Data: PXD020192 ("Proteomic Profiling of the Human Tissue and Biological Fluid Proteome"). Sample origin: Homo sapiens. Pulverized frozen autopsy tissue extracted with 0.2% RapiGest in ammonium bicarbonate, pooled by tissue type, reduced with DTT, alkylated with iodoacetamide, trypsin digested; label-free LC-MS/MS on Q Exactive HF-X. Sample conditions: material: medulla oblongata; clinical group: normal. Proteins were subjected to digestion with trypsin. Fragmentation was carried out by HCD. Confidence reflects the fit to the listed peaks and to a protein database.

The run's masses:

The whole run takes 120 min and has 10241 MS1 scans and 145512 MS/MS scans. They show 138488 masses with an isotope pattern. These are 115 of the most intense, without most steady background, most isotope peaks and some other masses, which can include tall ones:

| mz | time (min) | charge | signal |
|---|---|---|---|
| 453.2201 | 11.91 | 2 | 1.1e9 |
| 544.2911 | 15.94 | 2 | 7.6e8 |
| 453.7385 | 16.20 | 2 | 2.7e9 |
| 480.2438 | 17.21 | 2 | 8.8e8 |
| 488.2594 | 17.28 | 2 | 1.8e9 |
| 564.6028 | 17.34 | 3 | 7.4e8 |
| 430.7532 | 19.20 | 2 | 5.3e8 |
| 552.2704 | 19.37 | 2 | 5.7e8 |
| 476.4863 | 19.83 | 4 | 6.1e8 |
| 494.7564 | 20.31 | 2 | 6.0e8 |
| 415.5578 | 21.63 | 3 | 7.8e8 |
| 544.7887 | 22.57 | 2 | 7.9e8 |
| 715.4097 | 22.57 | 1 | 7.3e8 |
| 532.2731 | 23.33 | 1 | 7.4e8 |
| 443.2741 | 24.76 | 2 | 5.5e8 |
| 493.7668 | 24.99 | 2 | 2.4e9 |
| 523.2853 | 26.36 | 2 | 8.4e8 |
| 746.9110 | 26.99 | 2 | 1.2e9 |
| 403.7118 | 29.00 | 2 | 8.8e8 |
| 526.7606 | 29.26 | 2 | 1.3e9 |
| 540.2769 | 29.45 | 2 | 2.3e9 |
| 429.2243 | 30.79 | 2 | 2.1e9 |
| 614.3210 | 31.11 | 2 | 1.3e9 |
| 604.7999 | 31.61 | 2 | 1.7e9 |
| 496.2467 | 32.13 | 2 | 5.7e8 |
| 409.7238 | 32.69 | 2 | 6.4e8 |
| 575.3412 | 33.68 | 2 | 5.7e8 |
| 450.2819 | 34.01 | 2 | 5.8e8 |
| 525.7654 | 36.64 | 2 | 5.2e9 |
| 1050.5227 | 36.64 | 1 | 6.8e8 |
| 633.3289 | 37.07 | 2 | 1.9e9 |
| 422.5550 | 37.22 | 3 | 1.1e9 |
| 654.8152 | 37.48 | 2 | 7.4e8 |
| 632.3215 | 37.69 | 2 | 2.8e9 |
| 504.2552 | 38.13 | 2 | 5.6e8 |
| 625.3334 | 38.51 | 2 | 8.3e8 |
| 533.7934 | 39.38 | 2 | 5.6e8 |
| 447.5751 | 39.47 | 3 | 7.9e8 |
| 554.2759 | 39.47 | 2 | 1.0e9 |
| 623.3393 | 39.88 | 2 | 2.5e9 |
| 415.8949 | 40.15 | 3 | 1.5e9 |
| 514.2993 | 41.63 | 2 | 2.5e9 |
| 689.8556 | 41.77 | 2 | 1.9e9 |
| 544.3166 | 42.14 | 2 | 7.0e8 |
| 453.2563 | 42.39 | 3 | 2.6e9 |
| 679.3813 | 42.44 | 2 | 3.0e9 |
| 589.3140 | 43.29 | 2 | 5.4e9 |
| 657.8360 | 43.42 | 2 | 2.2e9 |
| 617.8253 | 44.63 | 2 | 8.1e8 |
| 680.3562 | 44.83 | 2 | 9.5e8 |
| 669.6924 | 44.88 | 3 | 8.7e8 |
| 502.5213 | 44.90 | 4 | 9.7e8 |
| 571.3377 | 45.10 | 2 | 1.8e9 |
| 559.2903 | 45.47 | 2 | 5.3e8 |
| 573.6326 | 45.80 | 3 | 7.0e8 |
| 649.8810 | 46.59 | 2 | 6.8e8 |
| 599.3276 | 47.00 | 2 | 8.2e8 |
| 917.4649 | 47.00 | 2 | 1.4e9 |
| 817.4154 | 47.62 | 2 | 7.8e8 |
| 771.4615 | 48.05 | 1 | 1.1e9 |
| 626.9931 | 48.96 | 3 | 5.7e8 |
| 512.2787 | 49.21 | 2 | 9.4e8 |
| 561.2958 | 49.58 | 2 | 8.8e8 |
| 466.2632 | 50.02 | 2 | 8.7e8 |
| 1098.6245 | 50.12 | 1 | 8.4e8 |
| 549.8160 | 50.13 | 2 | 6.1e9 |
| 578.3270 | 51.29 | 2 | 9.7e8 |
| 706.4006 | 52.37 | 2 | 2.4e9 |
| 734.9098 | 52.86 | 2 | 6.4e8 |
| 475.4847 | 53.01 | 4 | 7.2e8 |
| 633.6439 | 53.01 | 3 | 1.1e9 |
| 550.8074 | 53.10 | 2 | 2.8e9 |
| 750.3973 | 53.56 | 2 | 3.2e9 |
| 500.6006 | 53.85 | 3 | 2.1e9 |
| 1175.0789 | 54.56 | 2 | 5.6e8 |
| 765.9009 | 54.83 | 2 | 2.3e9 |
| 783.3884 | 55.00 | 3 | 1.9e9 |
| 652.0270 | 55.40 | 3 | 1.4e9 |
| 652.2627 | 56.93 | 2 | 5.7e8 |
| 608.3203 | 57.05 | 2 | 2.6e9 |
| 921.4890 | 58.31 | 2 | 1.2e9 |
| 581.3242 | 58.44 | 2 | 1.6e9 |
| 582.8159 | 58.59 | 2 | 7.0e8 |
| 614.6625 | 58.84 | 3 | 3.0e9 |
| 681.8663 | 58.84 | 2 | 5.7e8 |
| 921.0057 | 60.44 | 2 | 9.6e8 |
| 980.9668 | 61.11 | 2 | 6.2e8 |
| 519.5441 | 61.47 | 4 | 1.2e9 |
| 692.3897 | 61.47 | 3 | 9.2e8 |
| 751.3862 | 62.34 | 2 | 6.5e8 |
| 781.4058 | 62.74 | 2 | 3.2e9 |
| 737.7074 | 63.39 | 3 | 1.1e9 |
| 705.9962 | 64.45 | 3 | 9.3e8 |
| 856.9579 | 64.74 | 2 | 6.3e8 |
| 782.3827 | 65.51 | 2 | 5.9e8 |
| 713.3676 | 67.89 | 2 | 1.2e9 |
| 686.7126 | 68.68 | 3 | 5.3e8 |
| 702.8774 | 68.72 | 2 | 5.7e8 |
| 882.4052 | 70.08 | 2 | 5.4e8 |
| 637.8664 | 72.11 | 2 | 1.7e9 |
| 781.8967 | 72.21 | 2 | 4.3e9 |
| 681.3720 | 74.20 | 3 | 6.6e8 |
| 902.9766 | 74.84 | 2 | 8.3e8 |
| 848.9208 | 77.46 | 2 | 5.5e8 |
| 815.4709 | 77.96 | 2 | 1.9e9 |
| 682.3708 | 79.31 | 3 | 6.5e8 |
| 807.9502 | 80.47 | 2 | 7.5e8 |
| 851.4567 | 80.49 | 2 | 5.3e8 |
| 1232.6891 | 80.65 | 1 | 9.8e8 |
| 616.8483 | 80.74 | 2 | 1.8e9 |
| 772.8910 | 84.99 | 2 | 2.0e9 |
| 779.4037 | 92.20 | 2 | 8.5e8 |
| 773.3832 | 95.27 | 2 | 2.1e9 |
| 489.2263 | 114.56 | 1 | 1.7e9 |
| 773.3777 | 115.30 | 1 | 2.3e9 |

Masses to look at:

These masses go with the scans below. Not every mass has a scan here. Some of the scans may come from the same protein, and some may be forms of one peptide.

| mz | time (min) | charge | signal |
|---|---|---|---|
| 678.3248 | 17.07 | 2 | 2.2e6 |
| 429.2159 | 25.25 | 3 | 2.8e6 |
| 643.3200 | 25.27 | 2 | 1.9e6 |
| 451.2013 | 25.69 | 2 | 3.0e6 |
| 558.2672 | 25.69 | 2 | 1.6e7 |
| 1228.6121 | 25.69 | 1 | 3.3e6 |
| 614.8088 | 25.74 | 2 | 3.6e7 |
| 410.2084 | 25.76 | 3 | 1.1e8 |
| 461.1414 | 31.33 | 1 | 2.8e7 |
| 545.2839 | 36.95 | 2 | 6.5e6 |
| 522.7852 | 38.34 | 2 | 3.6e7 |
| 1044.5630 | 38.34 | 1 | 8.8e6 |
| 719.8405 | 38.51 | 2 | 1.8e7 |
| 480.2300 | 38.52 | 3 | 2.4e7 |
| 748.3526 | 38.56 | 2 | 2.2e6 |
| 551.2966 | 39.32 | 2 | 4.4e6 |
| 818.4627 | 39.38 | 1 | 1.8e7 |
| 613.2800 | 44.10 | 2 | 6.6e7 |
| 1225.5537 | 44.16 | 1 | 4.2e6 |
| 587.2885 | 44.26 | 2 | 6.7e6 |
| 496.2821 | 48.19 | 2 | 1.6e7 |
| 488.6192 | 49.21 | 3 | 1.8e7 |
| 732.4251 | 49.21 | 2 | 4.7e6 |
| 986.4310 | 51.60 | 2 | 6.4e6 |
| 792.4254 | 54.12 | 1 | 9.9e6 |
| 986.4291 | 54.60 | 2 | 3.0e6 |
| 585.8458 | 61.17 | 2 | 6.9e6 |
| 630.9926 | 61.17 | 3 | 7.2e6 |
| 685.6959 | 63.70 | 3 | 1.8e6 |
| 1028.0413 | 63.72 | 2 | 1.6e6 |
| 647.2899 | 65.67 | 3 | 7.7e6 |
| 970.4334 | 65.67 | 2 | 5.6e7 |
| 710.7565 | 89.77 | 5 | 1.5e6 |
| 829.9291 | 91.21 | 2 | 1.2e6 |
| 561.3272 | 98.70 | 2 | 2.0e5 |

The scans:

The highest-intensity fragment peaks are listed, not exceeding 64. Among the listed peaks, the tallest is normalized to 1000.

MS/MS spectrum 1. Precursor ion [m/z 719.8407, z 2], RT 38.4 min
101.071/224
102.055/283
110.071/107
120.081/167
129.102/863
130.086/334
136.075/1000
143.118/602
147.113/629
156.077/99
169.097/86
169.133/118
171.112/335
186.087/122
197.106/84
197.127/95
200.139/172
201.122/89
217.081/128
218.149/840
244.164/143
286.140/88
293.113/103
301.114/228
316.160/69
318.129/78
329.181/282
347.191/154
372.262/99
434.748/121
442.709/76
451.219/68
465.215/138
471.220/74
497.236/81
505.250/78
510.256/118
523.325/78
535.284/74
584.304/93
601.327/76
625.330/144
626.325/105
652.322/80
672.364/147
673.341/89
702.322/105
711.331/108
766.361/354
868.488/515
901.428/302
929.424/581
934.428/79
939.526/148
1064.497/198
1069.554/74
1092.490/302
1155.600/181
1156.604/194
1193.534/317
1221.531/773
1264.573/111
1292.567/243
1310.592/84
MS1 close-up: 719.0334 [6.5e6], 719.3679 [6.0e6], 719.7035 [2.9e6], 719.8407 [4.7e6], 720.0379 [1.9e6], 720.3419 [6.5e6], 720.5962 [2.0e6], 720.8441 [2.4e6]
Identified fragments:
101.071 → imm Q
102.055 → imm E
120.081 → imm F
129.102 → y1-H2O
130.086 → y1-NH3
136.075 → imm Y
147.113 → y1
197.106 → b2-NH3
200.139 → y2-H2O
201.122 → y2-NH3
218.149 → y2
293.113 → internal YE
329.181 → y3-H2O
347.191 → y3
465.215 → b7(2+)
505.250 → b4
510.256 → y4
652.322 → b5
711.331 → precursor-NH3(2+)
766.361 → b6
901.428 → a7
929.424 → b7
934.428 → y7
1064.497 → a8
1092.490 → b8
1193.534 → a9
1221.531 → b9
1264.573 → a10
1292.567 → b10
Possible peptides:
1. GRYQFNYYEAK (high)
Protein: Hyaluronan and proteoglycan link protein 2 (HAPLN2, Q9GZV7)

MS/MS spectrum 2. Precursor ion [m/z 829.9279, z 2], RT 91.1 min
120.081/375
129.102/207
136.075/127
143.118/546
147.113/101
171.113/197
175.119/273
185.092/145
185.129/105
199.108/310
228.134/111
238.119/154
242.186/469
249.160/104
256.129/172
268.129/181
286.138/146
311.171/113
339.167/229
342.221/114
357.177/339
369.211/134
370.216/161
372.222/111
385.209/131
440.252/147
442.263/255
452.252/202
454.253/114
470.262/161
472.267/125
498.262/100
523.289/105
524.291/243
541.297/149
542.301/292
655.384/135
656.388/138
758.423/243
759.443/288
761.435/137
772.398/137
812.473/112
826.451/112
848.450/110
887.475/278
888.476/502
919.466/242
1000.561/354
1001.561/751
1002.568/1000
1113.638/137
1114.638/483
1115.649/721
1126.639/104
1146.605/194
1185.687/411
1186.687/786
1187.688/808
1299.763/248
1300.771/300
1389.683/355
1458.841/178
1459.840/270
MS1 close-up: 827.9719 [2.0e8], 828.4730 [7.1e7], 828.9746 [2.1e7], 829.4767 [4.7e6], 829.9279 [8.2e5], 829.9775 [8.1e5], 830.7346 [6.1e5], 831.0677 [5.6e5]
Identified fragments:
120.081 → imm F
136.075 → imm Y
143.118 → a1
171.113 → b1
175.119 → y1
242.186 → a2
385.209 → b3
772.398 → y6
919.466 → y7
1146.605 → y9
1389.683 → y11
Possible peptides:
1. (cam)-LVDQNIFSFYLSR (medium)
Protein: Cathepsin D (CTSD, P07339), if the peptide is right

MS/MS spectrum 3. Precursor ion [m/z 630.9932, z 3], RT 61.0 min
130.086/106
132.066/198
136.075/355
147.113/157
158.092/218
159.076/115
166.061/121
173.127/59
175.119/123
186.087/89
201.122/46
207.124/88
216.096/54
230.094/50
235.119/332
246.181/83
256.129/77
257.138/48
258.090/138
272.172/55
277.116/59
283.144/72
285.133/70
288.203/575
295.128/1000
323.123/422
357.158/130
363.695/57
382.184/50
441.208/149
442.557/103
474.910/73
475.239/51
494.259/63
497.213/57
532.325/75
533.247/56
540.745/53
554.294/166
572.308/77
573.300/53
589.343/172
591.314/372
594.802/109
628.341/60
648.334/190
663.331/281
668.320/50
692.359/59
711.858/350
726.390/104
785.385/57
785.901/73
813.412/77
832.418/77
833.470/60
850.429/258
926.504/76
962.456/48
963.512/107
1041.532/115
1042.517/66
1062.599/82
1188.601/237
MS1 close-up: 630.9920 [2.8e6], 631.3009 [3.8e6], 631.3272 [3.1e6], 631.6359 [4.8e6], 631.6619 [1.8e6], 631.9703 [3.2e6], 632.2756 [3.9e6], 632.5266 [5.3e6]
Identified fragments:
130.086 → y1-NH3
136.075 → imm Y
147.113 → y1
158.092 → a2
186.087 → b2
357.158 → internal PC(cam)V
441.208 → b5-H2O
494.259 → y4
554.294 → b6-H2O
572.308 → b6
573.300 → y5-H2O
591.314 → y5
692.359 → y6
832.418 → y8-H2O
850.429 → y8
963.512 → y9
1041.532 → b10
Possible peptides:
1. (cam)-GATATLPC(cam)VLGTTPPSYK (low)
Protein: Hyaluronan and proteoglycan link protein 2 (HAPLN2, Q9GZV7), if the peptide is right

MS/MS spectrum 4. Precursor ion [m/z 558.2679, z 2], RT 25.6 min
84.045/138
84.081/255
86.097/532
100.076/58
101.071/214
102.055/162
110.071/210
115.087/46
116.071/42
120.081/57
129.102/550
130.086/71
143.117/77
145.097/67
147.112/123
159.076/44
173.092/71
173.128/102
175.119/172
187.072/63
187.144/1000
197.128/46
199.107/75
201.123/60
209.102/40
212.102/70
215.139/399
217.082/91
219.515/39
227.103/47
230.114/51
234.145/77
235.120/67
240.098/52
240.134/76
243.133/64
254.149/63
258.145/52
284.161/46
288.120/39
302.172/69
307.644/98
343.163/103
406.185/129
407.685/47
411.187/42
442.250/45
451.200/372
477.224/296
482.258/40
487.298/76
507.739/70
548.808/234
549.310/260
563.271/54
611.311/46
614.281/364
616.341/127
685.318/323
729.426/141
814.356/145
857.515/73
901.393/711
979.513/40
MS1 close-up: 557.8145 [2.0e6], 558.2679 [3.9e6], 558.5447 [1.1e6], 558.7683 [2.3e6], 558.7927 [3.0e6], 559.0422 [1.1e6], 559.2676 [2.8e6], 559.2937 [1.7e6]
Identified fragments:
84.045 → imm E-H2O
86.097 → imm L/I
102.055 → imm E
110.071 → imm H
173.128 → internal LS-CO
175.119 → y1
187.144 → a2
197.128 → b2-H2O
201.123 → internal LS
209.102 → internal AH
215.139 → b2
217.082 → internal SE
284.161 → b3-H2O
288.120 → internal SEA
302.172 → b3
307.644 → y5(2+)
343.163 → y6(2+)
406.185 → y3
407.685 → y7(2+)
451.200 → y8(2+)
477.224 → y4
507.739 → y9(2+)
614.281 → y5
685.318 → y6
814.356 → y7
901.393 → y8
Possible peptides:
1. TLSEAHAAC(cam)R (high)
Protein: Hyaluronan and proteoglycan link protein 2 (HAPLN2, Q9GZV7)

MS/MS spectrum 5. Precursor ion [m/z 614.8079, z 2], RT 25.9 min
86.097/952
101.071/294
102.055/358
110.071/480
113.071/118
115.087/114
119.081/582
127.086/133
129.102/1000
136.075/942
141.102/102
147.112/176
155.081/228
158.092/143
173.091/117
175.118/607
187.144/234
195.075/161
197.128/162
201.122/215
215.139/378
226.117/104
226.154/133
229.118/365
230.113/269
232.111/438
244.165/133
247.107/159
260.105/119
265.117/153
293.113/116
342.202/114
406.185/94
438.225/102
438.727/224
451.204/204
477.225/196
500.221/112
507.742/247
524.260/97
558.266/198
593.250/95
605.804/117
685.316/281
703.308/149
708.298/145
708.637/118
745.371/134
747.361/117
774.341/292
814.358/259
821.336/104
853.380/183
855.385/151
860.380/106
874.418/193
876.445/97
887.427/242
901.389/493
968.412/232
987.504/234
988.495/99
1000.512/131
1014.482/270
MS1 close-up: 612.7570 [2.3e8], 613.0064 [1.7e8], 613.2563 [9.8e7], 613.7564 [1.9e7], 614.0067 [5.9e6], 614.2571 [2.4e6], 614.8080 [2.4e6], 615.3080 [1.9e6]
Compared with scan 4, this peptide measures about 113.08 Da heavier. The peaks in common include scan 4's y1, y3, y4, y6, y7, y8, y8(2+) and y9(2+).
Identified fragments:
86.097 → imm L/I
102.055 → imm E
110.071 → imm H
158.092 → y1-NH3
175.118 → y1
187.144 → a2
197.128 → b2-H2O
215.139 → b2
406.185 → y3
438.727 → b9-H2O(2+)
451.204 → y8(2+)
477.225 → y4
507.742 → y9(2+)
558.266 → y10(2+)
605.804 → precursor-H2O(2+)
685.316 → y6
814.358 → y7
876.445 → b9-H2O
901.389 → y8
1014.482 → y9
Possible peptides:
1. LTLSEAHAAC(cam)R (high)
Protein: Hyaluronan and proteoglycan link protein 2 (HAPLN2, Q9GZV7)

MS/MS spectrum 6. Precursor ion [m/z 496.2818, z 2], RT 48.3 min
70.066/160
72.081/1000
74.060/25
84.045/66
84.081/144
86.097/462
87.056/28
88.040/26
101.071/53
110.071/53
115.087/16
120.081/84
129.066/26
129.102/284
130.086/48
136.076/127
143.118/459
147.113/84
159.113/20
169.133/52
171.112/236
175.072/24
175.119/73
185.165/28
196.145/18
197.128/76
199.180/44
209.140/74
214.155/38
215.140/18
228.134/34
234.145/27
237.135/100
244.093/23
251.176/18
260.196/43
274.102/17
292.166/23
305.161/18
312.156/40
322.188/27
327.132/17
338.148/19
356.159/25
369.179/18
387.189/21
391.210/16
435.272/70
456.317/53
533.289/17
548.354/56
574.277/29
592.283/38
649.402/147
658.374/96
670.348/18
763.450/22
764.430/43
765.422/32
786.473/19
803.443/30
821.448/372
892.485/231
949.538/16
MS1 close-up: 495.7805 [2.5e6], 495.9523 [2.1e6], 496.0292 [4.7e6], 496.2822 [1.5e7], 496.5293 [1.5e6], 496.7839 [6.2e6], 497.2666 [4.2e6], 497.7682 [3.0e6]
Identified fragments:
72.081 → imm V
74.060 → imm T
86.097 → imm L/I
88.040 → imm D
101.071 → internal AG-CO
120.081 → imm F
129.066 → internal AG
143.118 → a2
171.112 → b2
175.119 → y1
197.128 → internal TI-H2O
215.140 → internal TI
228.134 → b3
244.093 → internal AGD
274.102 → internal GDT
305.161 → y2-NH3
322.188 → y2
387.189 → internal GDTI
435.272 → y3
548.354 → y4
649.402 → y5
764.430 → y6
803.443 → y7-H2O
821.448 → y7
892.485 → y8
Possible peptides:
1. VAGDTIIFR (high)
Protein: Neurofascin (NFASC, O94856)

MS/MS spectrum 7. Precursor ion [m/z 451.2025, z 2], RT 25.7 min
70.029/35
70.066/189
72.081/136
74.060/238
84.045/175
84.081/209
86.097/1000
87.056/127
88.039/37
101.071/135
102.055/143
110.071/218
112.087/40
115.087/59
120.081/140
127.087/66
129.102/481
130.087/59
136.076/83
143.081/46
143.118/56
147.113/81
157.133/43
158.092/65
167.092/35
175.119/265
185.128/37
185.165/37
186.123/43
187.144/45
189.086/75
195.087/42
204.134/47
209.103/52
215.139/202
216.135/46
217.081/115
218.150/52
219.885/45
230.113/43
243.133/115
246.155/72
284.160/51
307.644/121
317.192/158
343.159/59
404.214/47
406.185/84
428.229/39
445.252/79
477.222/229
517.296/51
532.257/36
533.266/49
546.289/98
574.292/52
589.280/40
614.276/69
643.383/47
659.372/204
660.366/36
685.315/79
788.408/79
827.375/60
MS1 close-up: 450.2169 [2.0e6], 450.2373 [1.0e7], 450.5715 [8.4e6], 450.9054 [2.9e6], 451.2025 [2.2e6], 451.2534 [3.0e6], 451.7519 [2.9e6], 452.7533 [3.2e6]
Relative to scan 4, the neutral mass is about 214.13 Da lighter. The two peak together, so the shorter may have broken off the longer in the ion source. Shared peaks include that scan's y1, y3, y4, y5, y5(2+), y6 and y6(2+).
Identified fragments:
84.045 → imm E-H2O
102.055 → imm E
110.071 → imm H
112.087 → imm R-NH3
158.092 → y1-NH3
175.119 → y1
189.086 → a2
217.081 → b2
307.644 → y5(2+)
343.159 → y6(2+)
406.185 → y3
477.222 → y4
614.276 → y5
685.315 → y6
Possible peptides:
1. SEAHAAC(cam)R (high)
Protein: Hyaluronan and proteoglycan link protein 2 (HAPLN2, Q9GZV7)

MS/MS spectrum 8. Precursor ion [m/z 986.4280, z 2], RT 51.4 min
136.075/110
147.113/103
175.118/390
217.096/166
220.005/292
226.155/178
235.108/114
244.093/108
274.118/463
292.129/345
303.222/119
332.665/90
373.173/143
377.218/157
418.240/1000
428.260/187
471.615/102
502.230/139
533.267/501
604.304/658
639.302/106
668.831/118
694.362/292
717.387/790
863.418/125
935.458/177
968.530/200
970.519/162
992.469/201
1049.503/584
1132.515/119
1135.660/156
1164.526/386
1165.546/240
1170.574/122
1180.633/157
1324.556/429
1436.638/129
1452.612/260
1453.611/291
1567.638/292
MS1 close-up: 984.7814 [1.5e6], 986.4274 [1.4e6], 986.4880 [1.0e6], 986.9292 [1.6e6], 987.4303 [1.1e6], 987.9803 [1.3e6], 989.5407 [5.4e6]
Identified fragments:
175.118 → y1
217.096 → b2-H2O
235.108 → b2
244.093 → internal DQ
274.118 → b3-H2O
292.129 → b3
373.173 → internal SGLD
418.240 → y4
502.230 → b5-H2O
533.267 → y5
604.304 → y6
717.387 → y7
935.458 → y8
992.469 → y9
1049.503 → y10
1164.526 → y11
1324.556 → y12
1452.612 → y13
1453.611 → y13 isotope
1567.638 → y14
Possible peptides:
1. FSGLDQC(cam)DGGW(diox)LADGSVR (fairly high)
Protein: Hyaluronan and proteoglycan link protein 2 (HAPLN2, Q9GZV7)

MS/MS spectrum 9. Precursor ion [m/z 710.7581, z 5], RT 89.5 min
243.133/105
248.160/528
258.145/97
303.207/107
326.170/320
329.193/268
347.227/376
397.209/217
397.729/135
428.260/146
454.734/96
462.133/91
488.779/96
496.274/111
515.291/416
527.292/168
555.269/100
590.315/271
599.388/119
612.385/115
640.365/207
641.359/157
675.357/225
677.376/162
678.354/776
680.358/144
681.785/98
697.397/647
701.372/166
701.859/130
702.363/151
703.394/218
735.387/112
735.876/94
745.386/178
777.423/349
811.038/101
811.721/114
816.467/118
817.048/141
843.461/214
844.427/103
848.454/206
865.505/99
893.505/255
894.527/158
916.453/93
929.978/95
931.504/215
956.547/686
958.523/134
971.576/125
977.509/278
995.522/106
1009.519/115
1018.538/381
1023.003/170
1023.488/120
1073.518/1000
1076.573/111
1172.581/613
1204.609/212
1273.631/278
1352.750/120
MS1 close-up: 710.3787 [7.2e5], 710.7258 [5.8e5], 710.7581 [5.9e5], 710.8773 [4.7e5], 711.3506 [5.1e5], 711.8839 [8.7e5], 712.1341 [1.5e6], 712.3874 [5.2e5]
Identified fragments:
258.145 → y5(2+)
515.291 → y5
640.365 → b6
916.453 → y17(2+)
1273.631 → b13-H2O
Possible peptides:
1. VIAINEVGSSHPSLPSERYRTSGAPPESN(deam)PGDVK as its M+1 isotope (very low)
2. VIAIN(deam)EVGSSHPSLPSERYRTSGAPPESNPGDVK as its M+1 isotope (very low)
Protein: Neurofascin (NFASC, O94856), if the peptide is right

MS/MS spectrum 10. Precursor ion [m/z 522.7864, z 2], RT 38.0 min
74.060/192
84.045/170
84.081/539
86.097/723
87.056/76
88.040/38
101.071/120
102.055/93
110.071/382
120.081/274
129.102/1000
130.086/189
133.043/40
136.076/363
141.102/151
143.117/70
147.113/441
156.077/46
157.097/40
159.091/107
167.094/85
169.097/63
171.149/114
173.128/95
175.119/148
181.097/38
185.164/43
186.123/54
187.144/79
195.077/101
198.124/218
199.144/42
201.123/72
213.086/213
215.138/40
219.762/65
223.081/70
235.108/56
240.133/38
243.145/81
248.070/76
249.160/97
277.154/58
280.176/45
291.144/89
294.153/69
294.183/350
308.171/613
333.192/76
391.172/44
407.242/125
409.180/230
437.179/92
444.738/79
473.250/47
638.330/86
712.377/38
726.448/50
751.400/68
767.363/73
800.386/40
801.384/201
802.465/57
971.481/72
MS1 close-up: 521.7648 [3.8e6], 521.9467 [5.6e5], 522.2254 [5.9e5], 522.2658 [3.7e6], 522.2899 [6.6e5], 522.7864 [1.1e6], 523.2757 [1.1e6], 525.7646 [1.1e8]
Identified fragments:
84.081 → imm K-NH3
86.097 → imm L/I
110.071 → imm H
129.102 → a2
130.086 → y1-NH3
136.076 → imm Y
147.113 → y1
157.097 → b2
159.091 → imm W
235.108 → internal YA
249.160 → internal LY-CO
277.154 → internal LY
294.153 → b3
308.171 → internal GHL
333.192 → y2
407.242 → b4
444.738 → y7(2+)
473.250 → y8(2+)
638.330 → y5
712.377 → b7
Possible peptides:
1. VGHLYAAWK (high)
Protein: Hyaluronan and proteoglycan link protein 2 (HAPLN2, Q9GZV7)

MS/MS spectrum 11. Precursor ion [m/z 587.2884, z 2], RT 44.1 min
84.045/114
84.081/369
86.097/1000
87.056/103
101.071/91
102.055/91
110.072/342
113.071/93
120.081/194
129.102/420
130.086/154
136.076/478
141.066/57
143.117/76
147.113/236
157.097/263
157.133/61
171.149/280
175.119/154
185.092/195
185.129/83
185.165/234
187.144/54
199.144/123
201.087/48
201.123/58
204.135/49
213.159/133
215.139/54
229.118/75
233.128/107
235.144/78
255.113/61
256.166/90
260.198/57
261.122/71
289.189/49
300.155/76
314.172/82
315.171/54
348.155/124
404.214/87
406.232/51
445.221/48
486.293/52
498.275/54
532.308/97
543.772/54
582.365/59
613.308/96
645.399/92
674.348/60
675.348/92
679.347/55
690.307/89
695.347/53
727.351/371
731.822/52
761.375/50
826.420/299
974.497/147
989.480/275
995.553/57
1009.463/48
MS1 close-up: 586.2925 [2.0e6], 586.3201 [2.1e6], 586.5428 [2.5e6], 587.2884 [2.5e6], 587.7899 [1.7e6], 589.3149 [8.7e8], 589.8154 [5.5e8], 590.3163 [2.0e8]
Identified fragments:
84.045 → imm Q-NH3
87.056 → imm N
101.071 → imm Q
120.081 → imm F
136.076 → imm Y
157.097 → a2
175.119 → y1
185.092 → b2
348.155 → b3
543.772 → y8(2+)
613.308 → y4
727.351 → y5
826.420 → y6
989.480 → y7
Possible peptides:
1. SPYVNYQFR (high)
Protein: Neurofascin (NFASC, O94856)

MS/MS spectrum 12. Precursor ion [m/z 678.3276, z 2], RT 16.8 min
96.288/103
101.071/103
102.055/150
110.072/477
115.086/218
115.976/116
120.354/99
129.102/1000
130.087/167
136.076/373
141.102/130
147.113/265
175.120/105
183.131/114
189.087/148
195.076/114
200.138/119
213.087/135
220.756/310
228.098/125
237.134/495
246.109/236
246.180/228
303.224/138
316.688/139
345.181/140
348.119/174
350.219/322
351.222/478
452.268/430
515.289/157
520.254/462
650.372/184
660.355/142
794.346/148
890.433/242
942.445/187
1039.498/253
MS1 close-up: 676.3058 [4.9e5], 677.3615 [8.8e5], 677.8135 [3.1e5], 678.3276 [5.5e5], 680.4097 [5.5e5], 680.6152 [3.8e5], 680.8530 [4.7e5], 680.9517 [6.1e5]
Identified fragments:
102.055 → imm E
129.102 → y1-H2O
130.087 → y1-NH3
147.113 → y1
189.087 → b2
228.098 → b3-H2O
246.109 → b3
246.180 → y2
515.289 → y5
520.254 → y10(2+)
942.445 → y9
1039.498 → y10
Possible peptides:
1. TSGAPPESNPGDVK (high)
Protein: Neurofascin (NFASC, O94856)

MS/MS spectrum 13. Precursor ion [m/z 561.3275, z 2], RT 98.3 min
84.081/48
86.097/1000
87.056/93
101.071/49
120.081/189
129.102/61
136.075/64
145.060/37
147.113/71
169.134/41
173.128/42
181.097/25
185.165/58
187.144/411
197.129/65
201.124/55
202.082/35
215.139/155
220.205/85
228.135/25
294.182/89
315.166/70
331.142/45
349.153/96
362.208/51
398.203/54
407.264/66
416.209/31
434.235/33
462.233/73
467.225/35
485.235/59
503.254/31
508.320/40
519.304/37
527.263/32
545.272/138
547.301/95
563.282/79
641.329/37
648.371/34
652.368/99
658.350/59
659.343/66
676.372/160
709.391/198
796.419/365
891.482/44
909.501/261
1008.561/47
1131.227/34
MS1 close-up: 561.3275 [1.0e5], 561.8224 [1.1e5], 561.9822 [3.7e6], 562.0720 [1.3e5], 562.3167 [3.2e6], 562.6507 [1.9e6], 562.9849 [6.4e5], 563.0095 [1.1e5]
Identified fragments:
84.081 → imm K-NH3
86.097 → imm L/I
120.081 → imm F
129.102 → y1-H2O
145.060 → internal SG
147.113 → y1
173.128 → internal LS-CO
185.165 → a2
187.144 → internal TL-CO
197.129 → internal TL-H2O
201.124 → internal LS
202.082 → internal SGG
215.139 → internal TL
294.182 → y2
315.166 → internal LSGG
362.208 → internal TLF
407.264 → y3
508.320 → y4
652.368 → y6
709.391 → y7
796.419 → y8
891.482 → y9-H2O
909.501 → y9
1008.561 → y10
Possible peptides:
1. IVLSGGSTLFK (fairly high)
Protein: Alpha-centractin (ACTR1A, P61163) (or a close relative)

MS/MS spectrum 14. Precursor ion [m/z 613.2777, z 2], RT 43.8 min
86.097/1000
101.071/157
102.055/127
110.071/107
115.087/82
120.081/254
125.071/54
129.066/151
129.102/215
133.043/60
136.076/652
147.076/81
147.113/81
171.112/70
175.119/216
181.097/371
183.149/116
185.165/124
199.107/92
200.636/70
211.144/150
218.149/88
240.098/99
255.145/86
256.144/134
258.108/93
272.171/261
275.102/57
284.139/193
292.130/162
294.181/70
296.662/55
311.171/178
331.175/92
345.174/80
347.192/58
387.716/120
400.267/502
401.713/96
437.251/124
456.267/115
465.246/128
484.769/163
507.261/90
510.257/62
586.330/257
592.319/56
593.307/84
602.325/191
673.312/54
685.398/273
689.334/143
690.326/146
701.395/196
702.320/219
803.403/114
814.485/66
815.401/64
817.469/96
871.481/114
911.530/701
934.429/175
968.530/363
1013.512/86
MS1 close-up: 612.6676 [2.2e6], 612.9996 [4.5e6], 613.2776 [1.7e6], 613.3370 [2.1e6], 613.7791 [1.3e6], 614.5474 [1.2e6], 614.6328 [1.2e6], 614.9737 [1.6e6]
Relative to scan 1, the neutral mass is about 213.13 Da lighter. The peaks in common include that scan's y1, y2, y3, y4 and y7. Shifted by that mass: that scan's b4 to 292.130 (b2 here).
Identified fragments:
101.071 → imm Q
102.055 → imm E
120.081 → imm F
129.102 → y1-H2O
136.076 → imm Y
147.113 → y1
218.149 → y2
275.102 → b2-NH3
292.130 → b2
347.192 → y3
510.257 → y4
673.312 → y5
934.429 → y7
Possible peptides:
1. YQFNYYEAK (high)
Protein: Hyaluronan and proteoglycan link protein 2 (HAPLN2, Q9GZV7)
Probable second peptide in the scan: EQPWVSVQPR/2 at m/z 613.32, with y1 175.119, b2 258.108, y2 272.171, y5 586.330, y6 685.398, y7 871.481, y8 968.530

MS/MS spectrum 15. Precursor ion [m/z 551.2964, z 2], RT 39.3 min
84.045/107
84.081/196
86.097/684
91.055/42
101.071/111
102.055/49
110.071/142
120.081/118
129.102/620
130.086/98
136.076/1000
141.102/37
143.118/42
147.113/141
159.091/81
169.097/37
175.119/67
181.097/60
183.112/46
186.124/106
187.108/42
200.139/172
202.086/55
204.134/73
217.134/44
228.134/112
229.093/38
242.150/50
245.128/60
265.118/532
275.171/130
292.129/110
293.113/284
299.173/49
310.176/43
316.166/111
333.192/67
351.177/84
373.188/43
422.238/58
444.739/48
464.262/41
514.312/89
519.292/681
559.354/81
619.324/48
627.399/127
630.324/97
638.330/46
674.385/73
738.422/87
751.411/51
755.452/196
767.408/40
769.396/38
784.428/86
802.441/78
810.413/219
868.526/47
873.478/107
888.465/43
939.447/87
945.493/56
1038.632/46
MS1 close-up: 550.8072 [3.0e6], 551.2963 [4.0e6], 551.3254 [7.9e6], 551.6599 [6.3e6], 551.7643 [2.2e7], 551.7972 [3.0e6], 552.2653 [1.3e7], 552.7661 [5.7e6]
Compared with scan 10, this peptide measures about 57.02 Da heavier. Recurring here: that scan's y1, y2, y5 and y7(2+). Moved by the same mass: that scan's b3 to 351.177, b4 to 464.262, b7 to 769.396.
Identified fragments:
84.081 → imm K-NH3
86.097 → imm L/I
110.071 → imm H
129.102 → a1
130.086 → y1-NH3
136.076 → imm Y
147.113 → y1
159.091 → imm W
186.124 → a2
316.166 → y2-NH3
333.192 → y2
351.177 → b3
444.739 → y7(2+)
464.262 → b4
638.330 → y5
751.411 → y6
769.396 → b7
888.465 → y7
945.493 → y8
Possible peptides:
1. (cam)-VGHLYAAWK (medium)
Protein: Hyaluronan and proteoglycan link protein 2 (HAPLN2, Q9GZV7), if the peptide is right

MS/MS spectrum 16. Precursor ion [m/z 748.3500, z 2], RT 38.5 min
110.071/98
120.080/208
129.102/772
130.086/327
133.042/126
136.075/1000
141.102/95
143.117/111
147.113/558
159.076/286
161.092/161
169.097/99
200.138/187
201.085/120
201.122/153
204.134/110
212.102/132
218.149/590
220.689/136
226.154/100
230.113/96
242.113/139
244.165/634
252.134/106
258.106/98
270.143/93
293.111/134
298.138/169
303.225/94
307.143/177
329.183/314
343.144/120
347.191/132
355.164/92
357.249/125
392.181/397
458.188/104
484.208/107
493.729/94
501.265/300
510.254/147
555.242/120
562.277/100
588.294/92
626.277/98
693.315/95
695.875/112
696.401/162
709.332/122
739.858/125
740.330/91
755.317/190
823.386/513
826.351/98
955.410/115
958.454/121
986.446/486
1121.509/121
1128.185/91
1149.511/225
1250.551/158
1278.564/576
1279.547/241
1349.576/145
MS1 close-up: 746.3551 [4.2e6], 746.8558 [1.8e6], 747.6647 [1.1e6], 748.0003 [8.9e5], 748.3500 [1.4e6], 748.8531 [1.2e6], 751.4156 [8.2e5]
Identified fragments:
120.080 → imm F
129.102 → y1-H2O
130.086 → y1-NH3
136.075 → imm Y
147.113 → y1
200.138 → y2-H2O
201.085 → internal EA
201.122 → y2-NH3
218.149 → y2
293.111 → internal YE
329.183 → y3-H2O
347.191 → y3
493.729 → b7(2+)
510.254 → y4
562.277 → b4
709.332 → b5
823.386 → b6
958.454 → a7
986.446 → b7
1121.509 → a8
1149.511 → b8
1250.551 → a9
1278.564 → b9
1349.576 → b10
Possible peptides:
1. (cam)-GRYQFNYYEAK (very low)
Protein: Hyaluronan and proteoglycan link protein 2 (HAPLN2, Q9GZV7), if the peptide is right

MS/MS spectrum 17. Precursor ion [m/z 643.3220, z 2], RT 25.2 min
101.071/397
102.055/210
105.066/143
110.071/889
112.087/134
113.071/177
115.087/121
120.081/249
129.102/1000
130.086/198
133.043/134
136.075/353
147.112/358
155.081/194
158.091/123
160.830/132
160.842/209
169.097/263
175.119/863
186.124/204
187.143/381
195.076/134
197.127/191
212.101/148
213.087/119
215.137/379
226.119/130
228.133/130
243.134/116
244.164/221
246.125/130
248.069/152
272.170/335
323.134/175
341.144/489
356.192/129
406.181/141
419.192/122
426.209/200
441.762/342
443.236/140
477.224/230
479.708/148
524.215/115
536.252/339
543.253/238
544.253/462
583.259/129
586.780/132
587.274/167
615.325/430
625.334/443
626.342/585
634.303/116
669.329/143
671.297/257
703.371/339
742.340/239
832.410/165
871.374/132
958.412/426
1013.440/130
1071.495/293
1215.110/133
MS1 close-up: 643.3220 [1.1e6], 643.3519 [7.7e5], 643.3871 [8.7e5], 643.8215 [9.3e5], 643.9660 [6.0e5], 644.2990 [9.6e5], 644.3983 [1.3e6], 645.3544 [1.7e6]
Against scan 5, this peptide measures about 57.03 Da heavier. The peaks in common include that scan's b2, y1, y3 and y4. Moved by the same mass, divided by the ion's charge: that scan's y6 to 742.340, y7 to 871.374, y8 to 958.412, y8(2+) to 479.708, y9 to 1071.495.
Identified fragments:
102.055 → imm E
110.071 → imm H
112.087 → imm R-NH3
133.043 → imm C(cam)
158.091 → y1-NH3
175.119 → y1
187.143 → a2
197.127 → b2-H2O
215.137 → b2
406.181 → y3
477.224 → y4
479.708 → y8(2+)
536.252 → y9(2+)
586.780 → y10(2+)
615.325 → b6
634.303 → precursor-H2O(2+)
671.297 → y5
742.340 → y6
871.374 → y7
958.412 → y8
1071.495 → y9
Possible peptides:
1. LTLSEAH(cam)AAC(cam)R (fairly high)
Protein: Hyaluronan and proteoglycan link protein 2 (HAPLN2, Q9GZV7)

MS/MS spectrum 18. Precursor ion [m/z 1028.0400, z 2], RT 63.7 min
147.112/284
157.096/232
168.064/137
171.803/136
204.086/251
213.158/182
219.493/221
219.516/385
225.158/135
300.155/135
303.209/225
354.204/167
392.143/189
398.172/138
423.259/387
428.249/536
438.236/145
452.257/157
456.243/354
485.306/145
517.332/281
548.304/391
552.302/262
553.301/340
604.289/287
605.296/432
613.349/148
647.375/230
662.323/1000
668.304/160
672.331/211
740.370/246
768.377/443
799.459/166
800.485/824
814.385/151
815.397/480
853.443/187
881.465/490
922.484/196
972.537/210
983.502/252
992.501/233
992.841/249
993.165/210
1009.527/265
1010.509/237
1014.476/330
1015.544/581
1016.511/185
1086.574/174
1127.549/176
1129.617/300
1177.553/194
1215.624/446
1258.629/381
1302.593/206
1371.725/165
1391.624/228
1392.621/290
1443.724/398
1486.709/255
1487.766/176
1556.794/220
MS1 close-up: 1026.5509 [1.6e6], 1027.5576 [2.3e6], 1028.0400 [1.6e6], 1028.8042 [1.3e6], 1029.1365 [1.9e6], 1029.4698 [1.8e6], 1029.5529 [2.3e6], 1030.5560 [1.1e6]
Identified fragments:
147.112 → y1
157.096 → b2
428.249 → a5
438.236 → b5-H2O
456.243 → b5
548.304 → y5
647.375 → y6
1015.544 → y9
1129.617 → y10
1258.629 → y11
1371.725 → y12
Possible peptides:
1. GVEGLIDIENPNR(cit)VAQTTK (fairly high)
Protein: 28 kDa heat- and acid-stable phosphoprotein (PDAP1, Q13442)

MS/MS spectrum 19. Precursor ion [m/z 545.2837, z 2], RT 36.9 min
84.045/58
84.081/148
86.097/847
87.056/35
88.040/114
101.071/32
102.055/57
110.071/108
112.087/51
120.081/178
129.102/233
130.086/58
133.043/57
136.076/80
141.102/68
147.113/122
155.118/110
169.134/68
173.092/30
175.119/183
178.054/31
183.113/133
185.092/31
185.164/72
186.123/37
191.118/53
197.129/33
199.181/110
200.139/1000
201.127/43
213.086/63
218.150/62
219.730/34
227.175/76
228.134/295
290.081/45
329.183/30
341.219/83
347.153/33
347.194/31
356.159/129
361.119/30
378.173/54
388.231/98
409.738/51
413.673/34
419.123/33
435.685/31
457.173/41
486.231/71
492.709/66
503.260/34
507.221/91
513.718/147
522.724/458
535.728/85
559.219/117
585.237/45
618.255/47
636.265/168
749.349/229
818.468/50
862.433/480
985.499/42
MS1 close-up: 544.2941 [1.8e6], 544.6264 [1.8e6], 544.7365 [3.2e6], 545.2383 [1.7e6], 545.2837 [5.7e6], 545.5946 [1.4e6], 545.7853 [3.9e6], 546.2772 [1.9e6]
Identified fragments:
84.045 → imm E-H2O
84.081 → imm K-NH3
86.097 → imm L/I
87.056 → a1
102.055 → imm E
129.102 → y1-H2O
130.086 → y1-NH3
133.043 → imm C(cam)
147.113 → y1
199.181 → internal IL-CO
200.139 → a2
218.150 → y2
227.175 → internal IL
228.134 → b2
290.081 → internal EC(cam)
329.183 → y3-H2O
341.219 → b3
347.194 → y3
361.119 → internal C(cam)EA
419.123 → internal EC(cam)E
507.221 → y4
618.255 → y5-H2O
636.265 → y5
749.349 → y6
862.433 → y7
Possible peptides:
1. NILIEC(cam)EAK (high)
Protein: Neurofascin (NFASC, O94856)

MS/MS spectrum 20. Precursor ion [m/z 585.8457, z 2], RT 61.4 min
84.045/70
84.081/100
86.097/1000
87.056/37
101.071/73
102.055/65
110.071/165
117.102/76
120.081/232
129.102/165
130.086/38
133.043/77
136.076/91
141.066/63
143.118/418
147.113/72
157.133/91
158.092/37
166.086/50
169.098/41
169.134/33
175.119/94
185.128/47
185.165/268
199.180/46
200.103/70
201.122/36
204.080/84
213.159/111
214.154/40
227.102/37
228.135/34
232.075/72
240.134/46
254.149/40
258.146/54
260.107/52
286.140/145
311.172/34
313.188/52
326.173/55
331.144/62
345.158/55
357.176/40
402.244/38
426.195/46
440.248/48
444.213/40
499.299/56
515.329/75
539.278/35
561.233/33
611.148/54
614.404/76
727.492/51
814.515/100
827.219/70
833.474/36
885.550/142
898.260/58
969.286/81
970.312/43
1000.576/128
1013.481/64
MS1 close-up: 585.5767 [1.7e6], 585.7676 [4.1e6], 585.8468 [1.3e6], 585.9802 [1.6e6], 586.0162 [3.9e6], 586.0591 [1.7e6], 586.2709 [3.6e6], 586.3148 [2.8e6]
Identified fragments:
86.097 → imm L/I
143.118 → a1
157.133 → internal IA-CO
158.092 → y1-NH3
175.119 → y1
185.128 → internal IA
185.165 → internal LV-CO
201.122 → internal SL
213.159 → internal LV
228.135 → internal AGV
258.146 → a2
286.140 → b2
357.176 → b3
402.244 → y4
426.195 → b4-H2O
444.213 → b4
515.329 → y5
539.278 → b5-H2O
614.404 → y6
727.492 → y7
814.515 → y8
885.550 → y9
1000.576 → y10
Possible peptides:
1. (cam)-LDASLVIAGVR (fairly high)
Protein: Hyaluronan and proteoglycan link protein 2 (HAPLN2, Q9GZV7)

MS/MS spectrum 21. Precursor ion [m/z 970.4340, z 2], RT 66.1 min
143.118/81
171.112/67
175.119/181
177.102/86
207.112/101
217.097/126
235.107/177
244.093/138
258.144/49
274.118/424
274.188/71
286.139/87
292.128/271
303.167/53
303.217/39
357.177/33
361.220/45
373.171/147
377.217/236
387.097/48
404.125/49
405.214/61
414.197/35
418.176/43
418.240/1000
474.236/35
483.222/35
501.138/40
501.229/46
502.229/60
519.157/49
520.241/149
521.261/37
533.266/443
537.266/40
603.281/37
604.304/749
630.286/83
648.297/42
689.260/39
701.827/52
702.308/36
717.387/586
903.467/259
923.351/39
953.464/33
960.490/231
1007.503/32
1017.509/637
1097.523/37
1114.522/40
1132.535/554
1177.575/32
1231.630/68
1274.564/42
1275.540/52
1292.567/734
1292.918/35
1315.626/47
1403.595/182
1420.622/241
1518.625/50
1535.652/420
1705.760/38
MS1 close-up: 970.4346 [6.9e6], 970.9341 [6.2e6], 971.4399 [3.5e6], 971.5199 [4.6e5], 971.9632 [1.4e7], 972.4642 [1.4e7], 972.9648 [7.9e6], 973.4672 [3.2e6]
Relative to scan 8, the neutral mass is about 31.99 Da lighter. Shared peaks include that scan's b2, b3, y1, y4, y5, y6 and y7. Moved by the same mass: scan 8's y8 to 903.467, y9 to 960.490, y10 to 1017.509, y11 to 1132.535, y12 to 1292.567.
Identified fragments:
143.118 → internal GL-CO
171.112 → internal GL
175.119 → y1
207.112 → a2
217.097 → b2-H2O
235.107 → b2
244.093 → internal DQ
258.144 → internal SGL
274.118 → b3-H2O
274.188 → y2
286.139 → internal GLD
292.128 → b3
357.177 → internal LDQ
361.220 → y3
373.171 → internal SGLD
377.217 → a4
404.125 → internal DQC(cam)
405.214 → b4
414.197 → internal GLDQ
418.240 → y4
502.229 → b5-H2O
520.241 → b5
533.266 → y5
604.304 → y6
630.286 → b6-H2O
648.297 → b6
702.308 → y13-NH3(2+)
717.387 → y7
903.467 → y8
923.351 → b8
960.490 → y9
1017.509 → y10
1114.522 → y11-H2O
1132.535 → y11
1274.564 → y12-H2O
1275.540 → y12-NH3
1292.567 → y12
1403.595 → y13-NH3
1420.622 → y13
1518.625 → y14-NH3
1535.652 → y14
1705.760 → y16
Possible peptides:
1. FSGLDQC(cam)DGGWLADGSVR (high)
Protein: Hyaluronan and proteoglycan link protein 2 (HAPLN2, Q9GZV7)

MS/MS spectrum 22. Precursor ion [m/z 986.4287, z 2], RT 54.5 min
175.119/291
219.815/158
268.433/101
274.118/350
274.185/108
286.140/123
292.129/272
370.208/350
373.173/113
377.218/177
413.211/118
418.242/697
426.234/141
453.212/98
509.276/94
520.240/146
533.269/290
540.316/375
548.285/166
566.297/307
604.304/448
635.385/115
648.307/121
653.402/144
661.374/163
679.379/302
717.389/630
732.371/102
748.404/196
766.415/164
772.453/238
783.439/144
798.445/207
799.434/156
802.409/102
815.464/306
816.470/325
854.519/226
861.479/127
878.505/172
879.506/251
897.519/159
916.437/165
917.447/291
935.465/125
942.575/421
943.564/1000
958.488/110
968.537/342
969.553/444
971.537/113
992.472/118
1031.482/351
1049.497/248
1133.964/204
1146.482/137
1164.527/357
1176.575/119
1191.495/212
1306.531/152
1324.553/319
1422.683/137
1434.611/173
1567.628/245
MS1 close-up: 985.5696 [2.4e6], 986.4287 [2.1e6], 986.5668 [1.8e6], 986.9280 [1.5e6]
Same precursor as scan 8, but 3 min later. The peaks in common include scan 8's y6, y7, y8, y9, y10, y11, y12 and y14.
Identified fragments:
175.119 → y1
274.118 → b3-H2O
274.185 → y2
286.140 → internal GLD
292.129 → b3
373.173 → internal SGLD
418.242 → y4
520.240 → b5
533.269 → y5
604.304 → y6
648.307 → b6
717.389 → y7
917.447 → y8-H2O
935.465 → y8
992.472 → y9
1031.482 → y10-H2O
1049.497 → y10
1164.527 → y11
1306.531 → y12-H2O
1324.553 → y12
1434.611 → y13-H2O
1567.628 → y14
Possible peptides:
1. FSGLDQC(cam)DGGW(diox)LADGSVR (fairly high)
Protein: Hyaluronan and proteoglycan link protein 2 (HAPLN2, Q9GZV7)

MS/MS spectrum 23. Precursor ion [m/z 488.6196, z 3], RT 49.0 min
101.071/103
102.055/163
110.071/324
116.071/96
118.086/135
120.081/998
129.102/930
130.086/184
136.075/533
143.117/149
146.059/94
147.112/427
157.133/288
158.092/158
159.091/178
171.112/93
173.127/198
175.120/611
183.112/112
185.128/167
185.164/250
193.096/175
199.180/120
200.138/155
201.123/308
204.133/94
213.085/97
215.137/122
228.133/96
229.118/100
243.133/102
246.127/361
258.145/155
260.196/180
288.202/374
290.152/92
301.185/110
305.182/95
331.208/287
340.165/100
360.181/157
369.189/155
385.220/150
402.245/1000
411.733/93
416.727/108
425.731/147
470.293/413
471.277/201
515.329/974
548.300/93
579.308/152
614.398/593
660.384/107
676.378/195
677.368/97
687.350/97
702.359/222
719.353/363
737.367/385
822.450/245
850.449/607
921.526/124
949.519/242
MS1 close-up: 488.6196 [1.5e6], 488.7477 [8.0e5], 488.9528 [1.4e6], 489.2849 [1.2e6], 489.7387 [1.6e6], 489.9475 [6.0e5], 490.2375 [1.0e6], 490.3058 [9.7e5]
Relative to scan 20, this peptide measures about 293.16 Da heavier. The peaks in common include scan 20's y1, y4, y5 and y6. Moved by the same mass: that scan's b4 to 737.367 (b7 here).
Identified fragments:
110.071 → imm H
157.133 → internal IA-CO
158.092 → y1-NH3
173.127 → internal SL-CO
175.120 → y1
183.112 → internal SL-H2O
185.128 → internal IA
201.123 → internal SL
228.133 → internal AGV
229.118 → internal LD
290.152 → b5(2+)
331.208 → y3
360.181 → b7-H2O(2+)
369.189 → b7(2+)
385.220 → y4-NH3
402.245 → y4
416.727 → b8-H2O(2+)
425.731 → b8(2+)
515.329 → y5
614.398 → y6
719.353 → b7-H2O
737.367 → b7
850.449 → b8
921.526 → a9
949.519 → b9
Possible peptides:
1. GHRLDASLVIAGVR (high)
Protein: Hyaluronan and proteoglycan link protein 2 (HAPLN2, Q9GZV7)

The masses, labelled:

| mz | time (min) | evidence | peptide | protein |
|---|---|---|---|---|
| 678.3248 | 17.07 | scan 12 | TSGAPPESNPGDVK | NFASC |
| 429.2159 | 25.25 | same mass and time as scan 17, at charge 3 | LTLSEAH(cam)AAC(cam)R | HAPLN2 |
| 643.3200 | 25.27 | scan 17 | LTLSEAH(cam)AAC(cam)R | HAPLN2 |
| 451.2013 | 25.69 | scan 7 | SEAHAAC(cam)R | HAPLN2 |
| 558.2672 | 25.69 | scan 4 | TLSEAHAAC(cam)R | HAPLN2 |
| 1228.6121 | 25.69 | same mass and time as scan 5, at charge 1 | LTLSEAHAAC(cam)R | HAPLN2 |
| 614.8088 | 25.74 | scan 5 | LTLSEAHAAC(cam)R | HAPLN2 |
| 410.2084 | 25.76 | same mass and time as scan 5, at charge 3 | LTLSEAHAAC(cam)R | HAPLN2 |
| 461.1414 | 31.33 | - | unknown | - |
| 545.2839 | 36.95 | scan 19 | NILIEC(cam)EAK | NFASC |
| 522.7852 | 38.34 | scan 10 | VGHLYAAWK | HAPLN2 |
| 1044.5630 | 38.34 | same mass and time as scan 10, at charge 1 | VGHLYAAWK | HAPLN2 |
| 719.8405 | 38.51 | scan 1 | GRYQFNYYEAK | HAPLN2 |
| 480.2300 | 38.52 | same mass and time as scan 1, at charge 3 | GRYQFNYYEAK | HAPLN2 |
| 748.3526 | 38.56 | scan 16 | (cam)-GRYQFNYYEAK (only a guess) | HAPLN2, if the peptide is right |
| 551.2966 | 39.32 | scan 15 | (cam)-VGHLYAAWK (uncertain) | HAPLN2, if the peptide is right |
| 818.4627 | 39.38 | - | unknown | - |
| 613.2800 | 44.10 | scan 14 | YQFNYYEAK | HAPLN2 |
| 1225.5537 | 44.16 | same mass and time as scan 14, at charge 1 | YQFNYYEAK | HAPLN2 |
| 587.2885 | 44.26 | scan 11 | SPYVNYQFR | NFASC |
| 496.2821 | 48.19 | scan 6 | VAGDTIIFR | NFASC |
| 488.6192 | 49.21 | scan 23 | GHRLDASLVIAGVR | HAPLN2 |
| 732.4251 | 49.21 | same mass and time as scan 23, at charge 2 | GHRLDASLVIAGVR | HAPLN2 |
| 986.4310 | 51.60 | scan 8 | FSGLDQC(cam)DGGW(diox)LADGSVR | HAPLN2 |
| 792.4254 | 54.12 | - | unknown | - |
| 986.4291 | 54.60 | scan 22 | FSGLDQC(cam)DGGW(diox)LADGSVR | HAPLN2 |
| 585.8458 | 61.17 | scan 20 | (cam)-LDASLVIAGVR | HAPLN2 |
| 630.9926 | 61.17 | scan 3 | (cam)-GATATLPC(cam)VLGTTPPSYK (uncertain) | HAPLN2, if the peptide is right |
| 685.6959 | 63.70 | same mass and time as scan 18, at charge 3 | GVEGLIDIENPNR(cit)VAQTTK | PDAP1 |
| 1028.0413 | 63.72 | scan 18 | GVEGLIDIENPNR(cit)VAQTTK | PDAP1 |
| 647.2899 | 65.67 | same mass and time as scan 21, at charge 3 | FSGLDQC(cam)DGGWLADGSVR | HAPLN2 |
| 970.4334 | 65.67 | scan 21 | FSGLDQC(cam)DGGWLADGSVR | HAPLN2 |
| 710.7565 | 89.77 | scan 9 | VIAINEVGSSHPSLPSERYRTSGAPPESN(deam)PGDVK as its M+1 isotope (only a guess) | NFASC, if the peptide is right |
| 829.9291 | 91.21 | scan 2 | (cam)-LVDQNIFSFYLSR (uncertain) | CTSD, if the peptide is right |
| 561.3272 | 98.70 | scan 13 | IVLSGGSTLFK | ACTR1A (or a close relative) |

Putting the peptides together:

- Scans 1, 4, 5, 7, 8, 10, 14, 17, 20, 21, 22 and 23: 9 peptides of Hyaluronan and proteoglycan link protein 2 (HAPLN2, Q9GZV7). These scans cover residues 106-119, 157-167, 256-266 and 275-301 of its 340 residues. Scans 3, 15 and 16 may belong here too.
- Scans 6, 11, 12 and 19: 4 peptides of Neurofascin (NFASC, O94856). These scans cover residues 58-66, 388-396, 693-701 and 722-735 of its 1347 residues. Scan 9 may belong here too.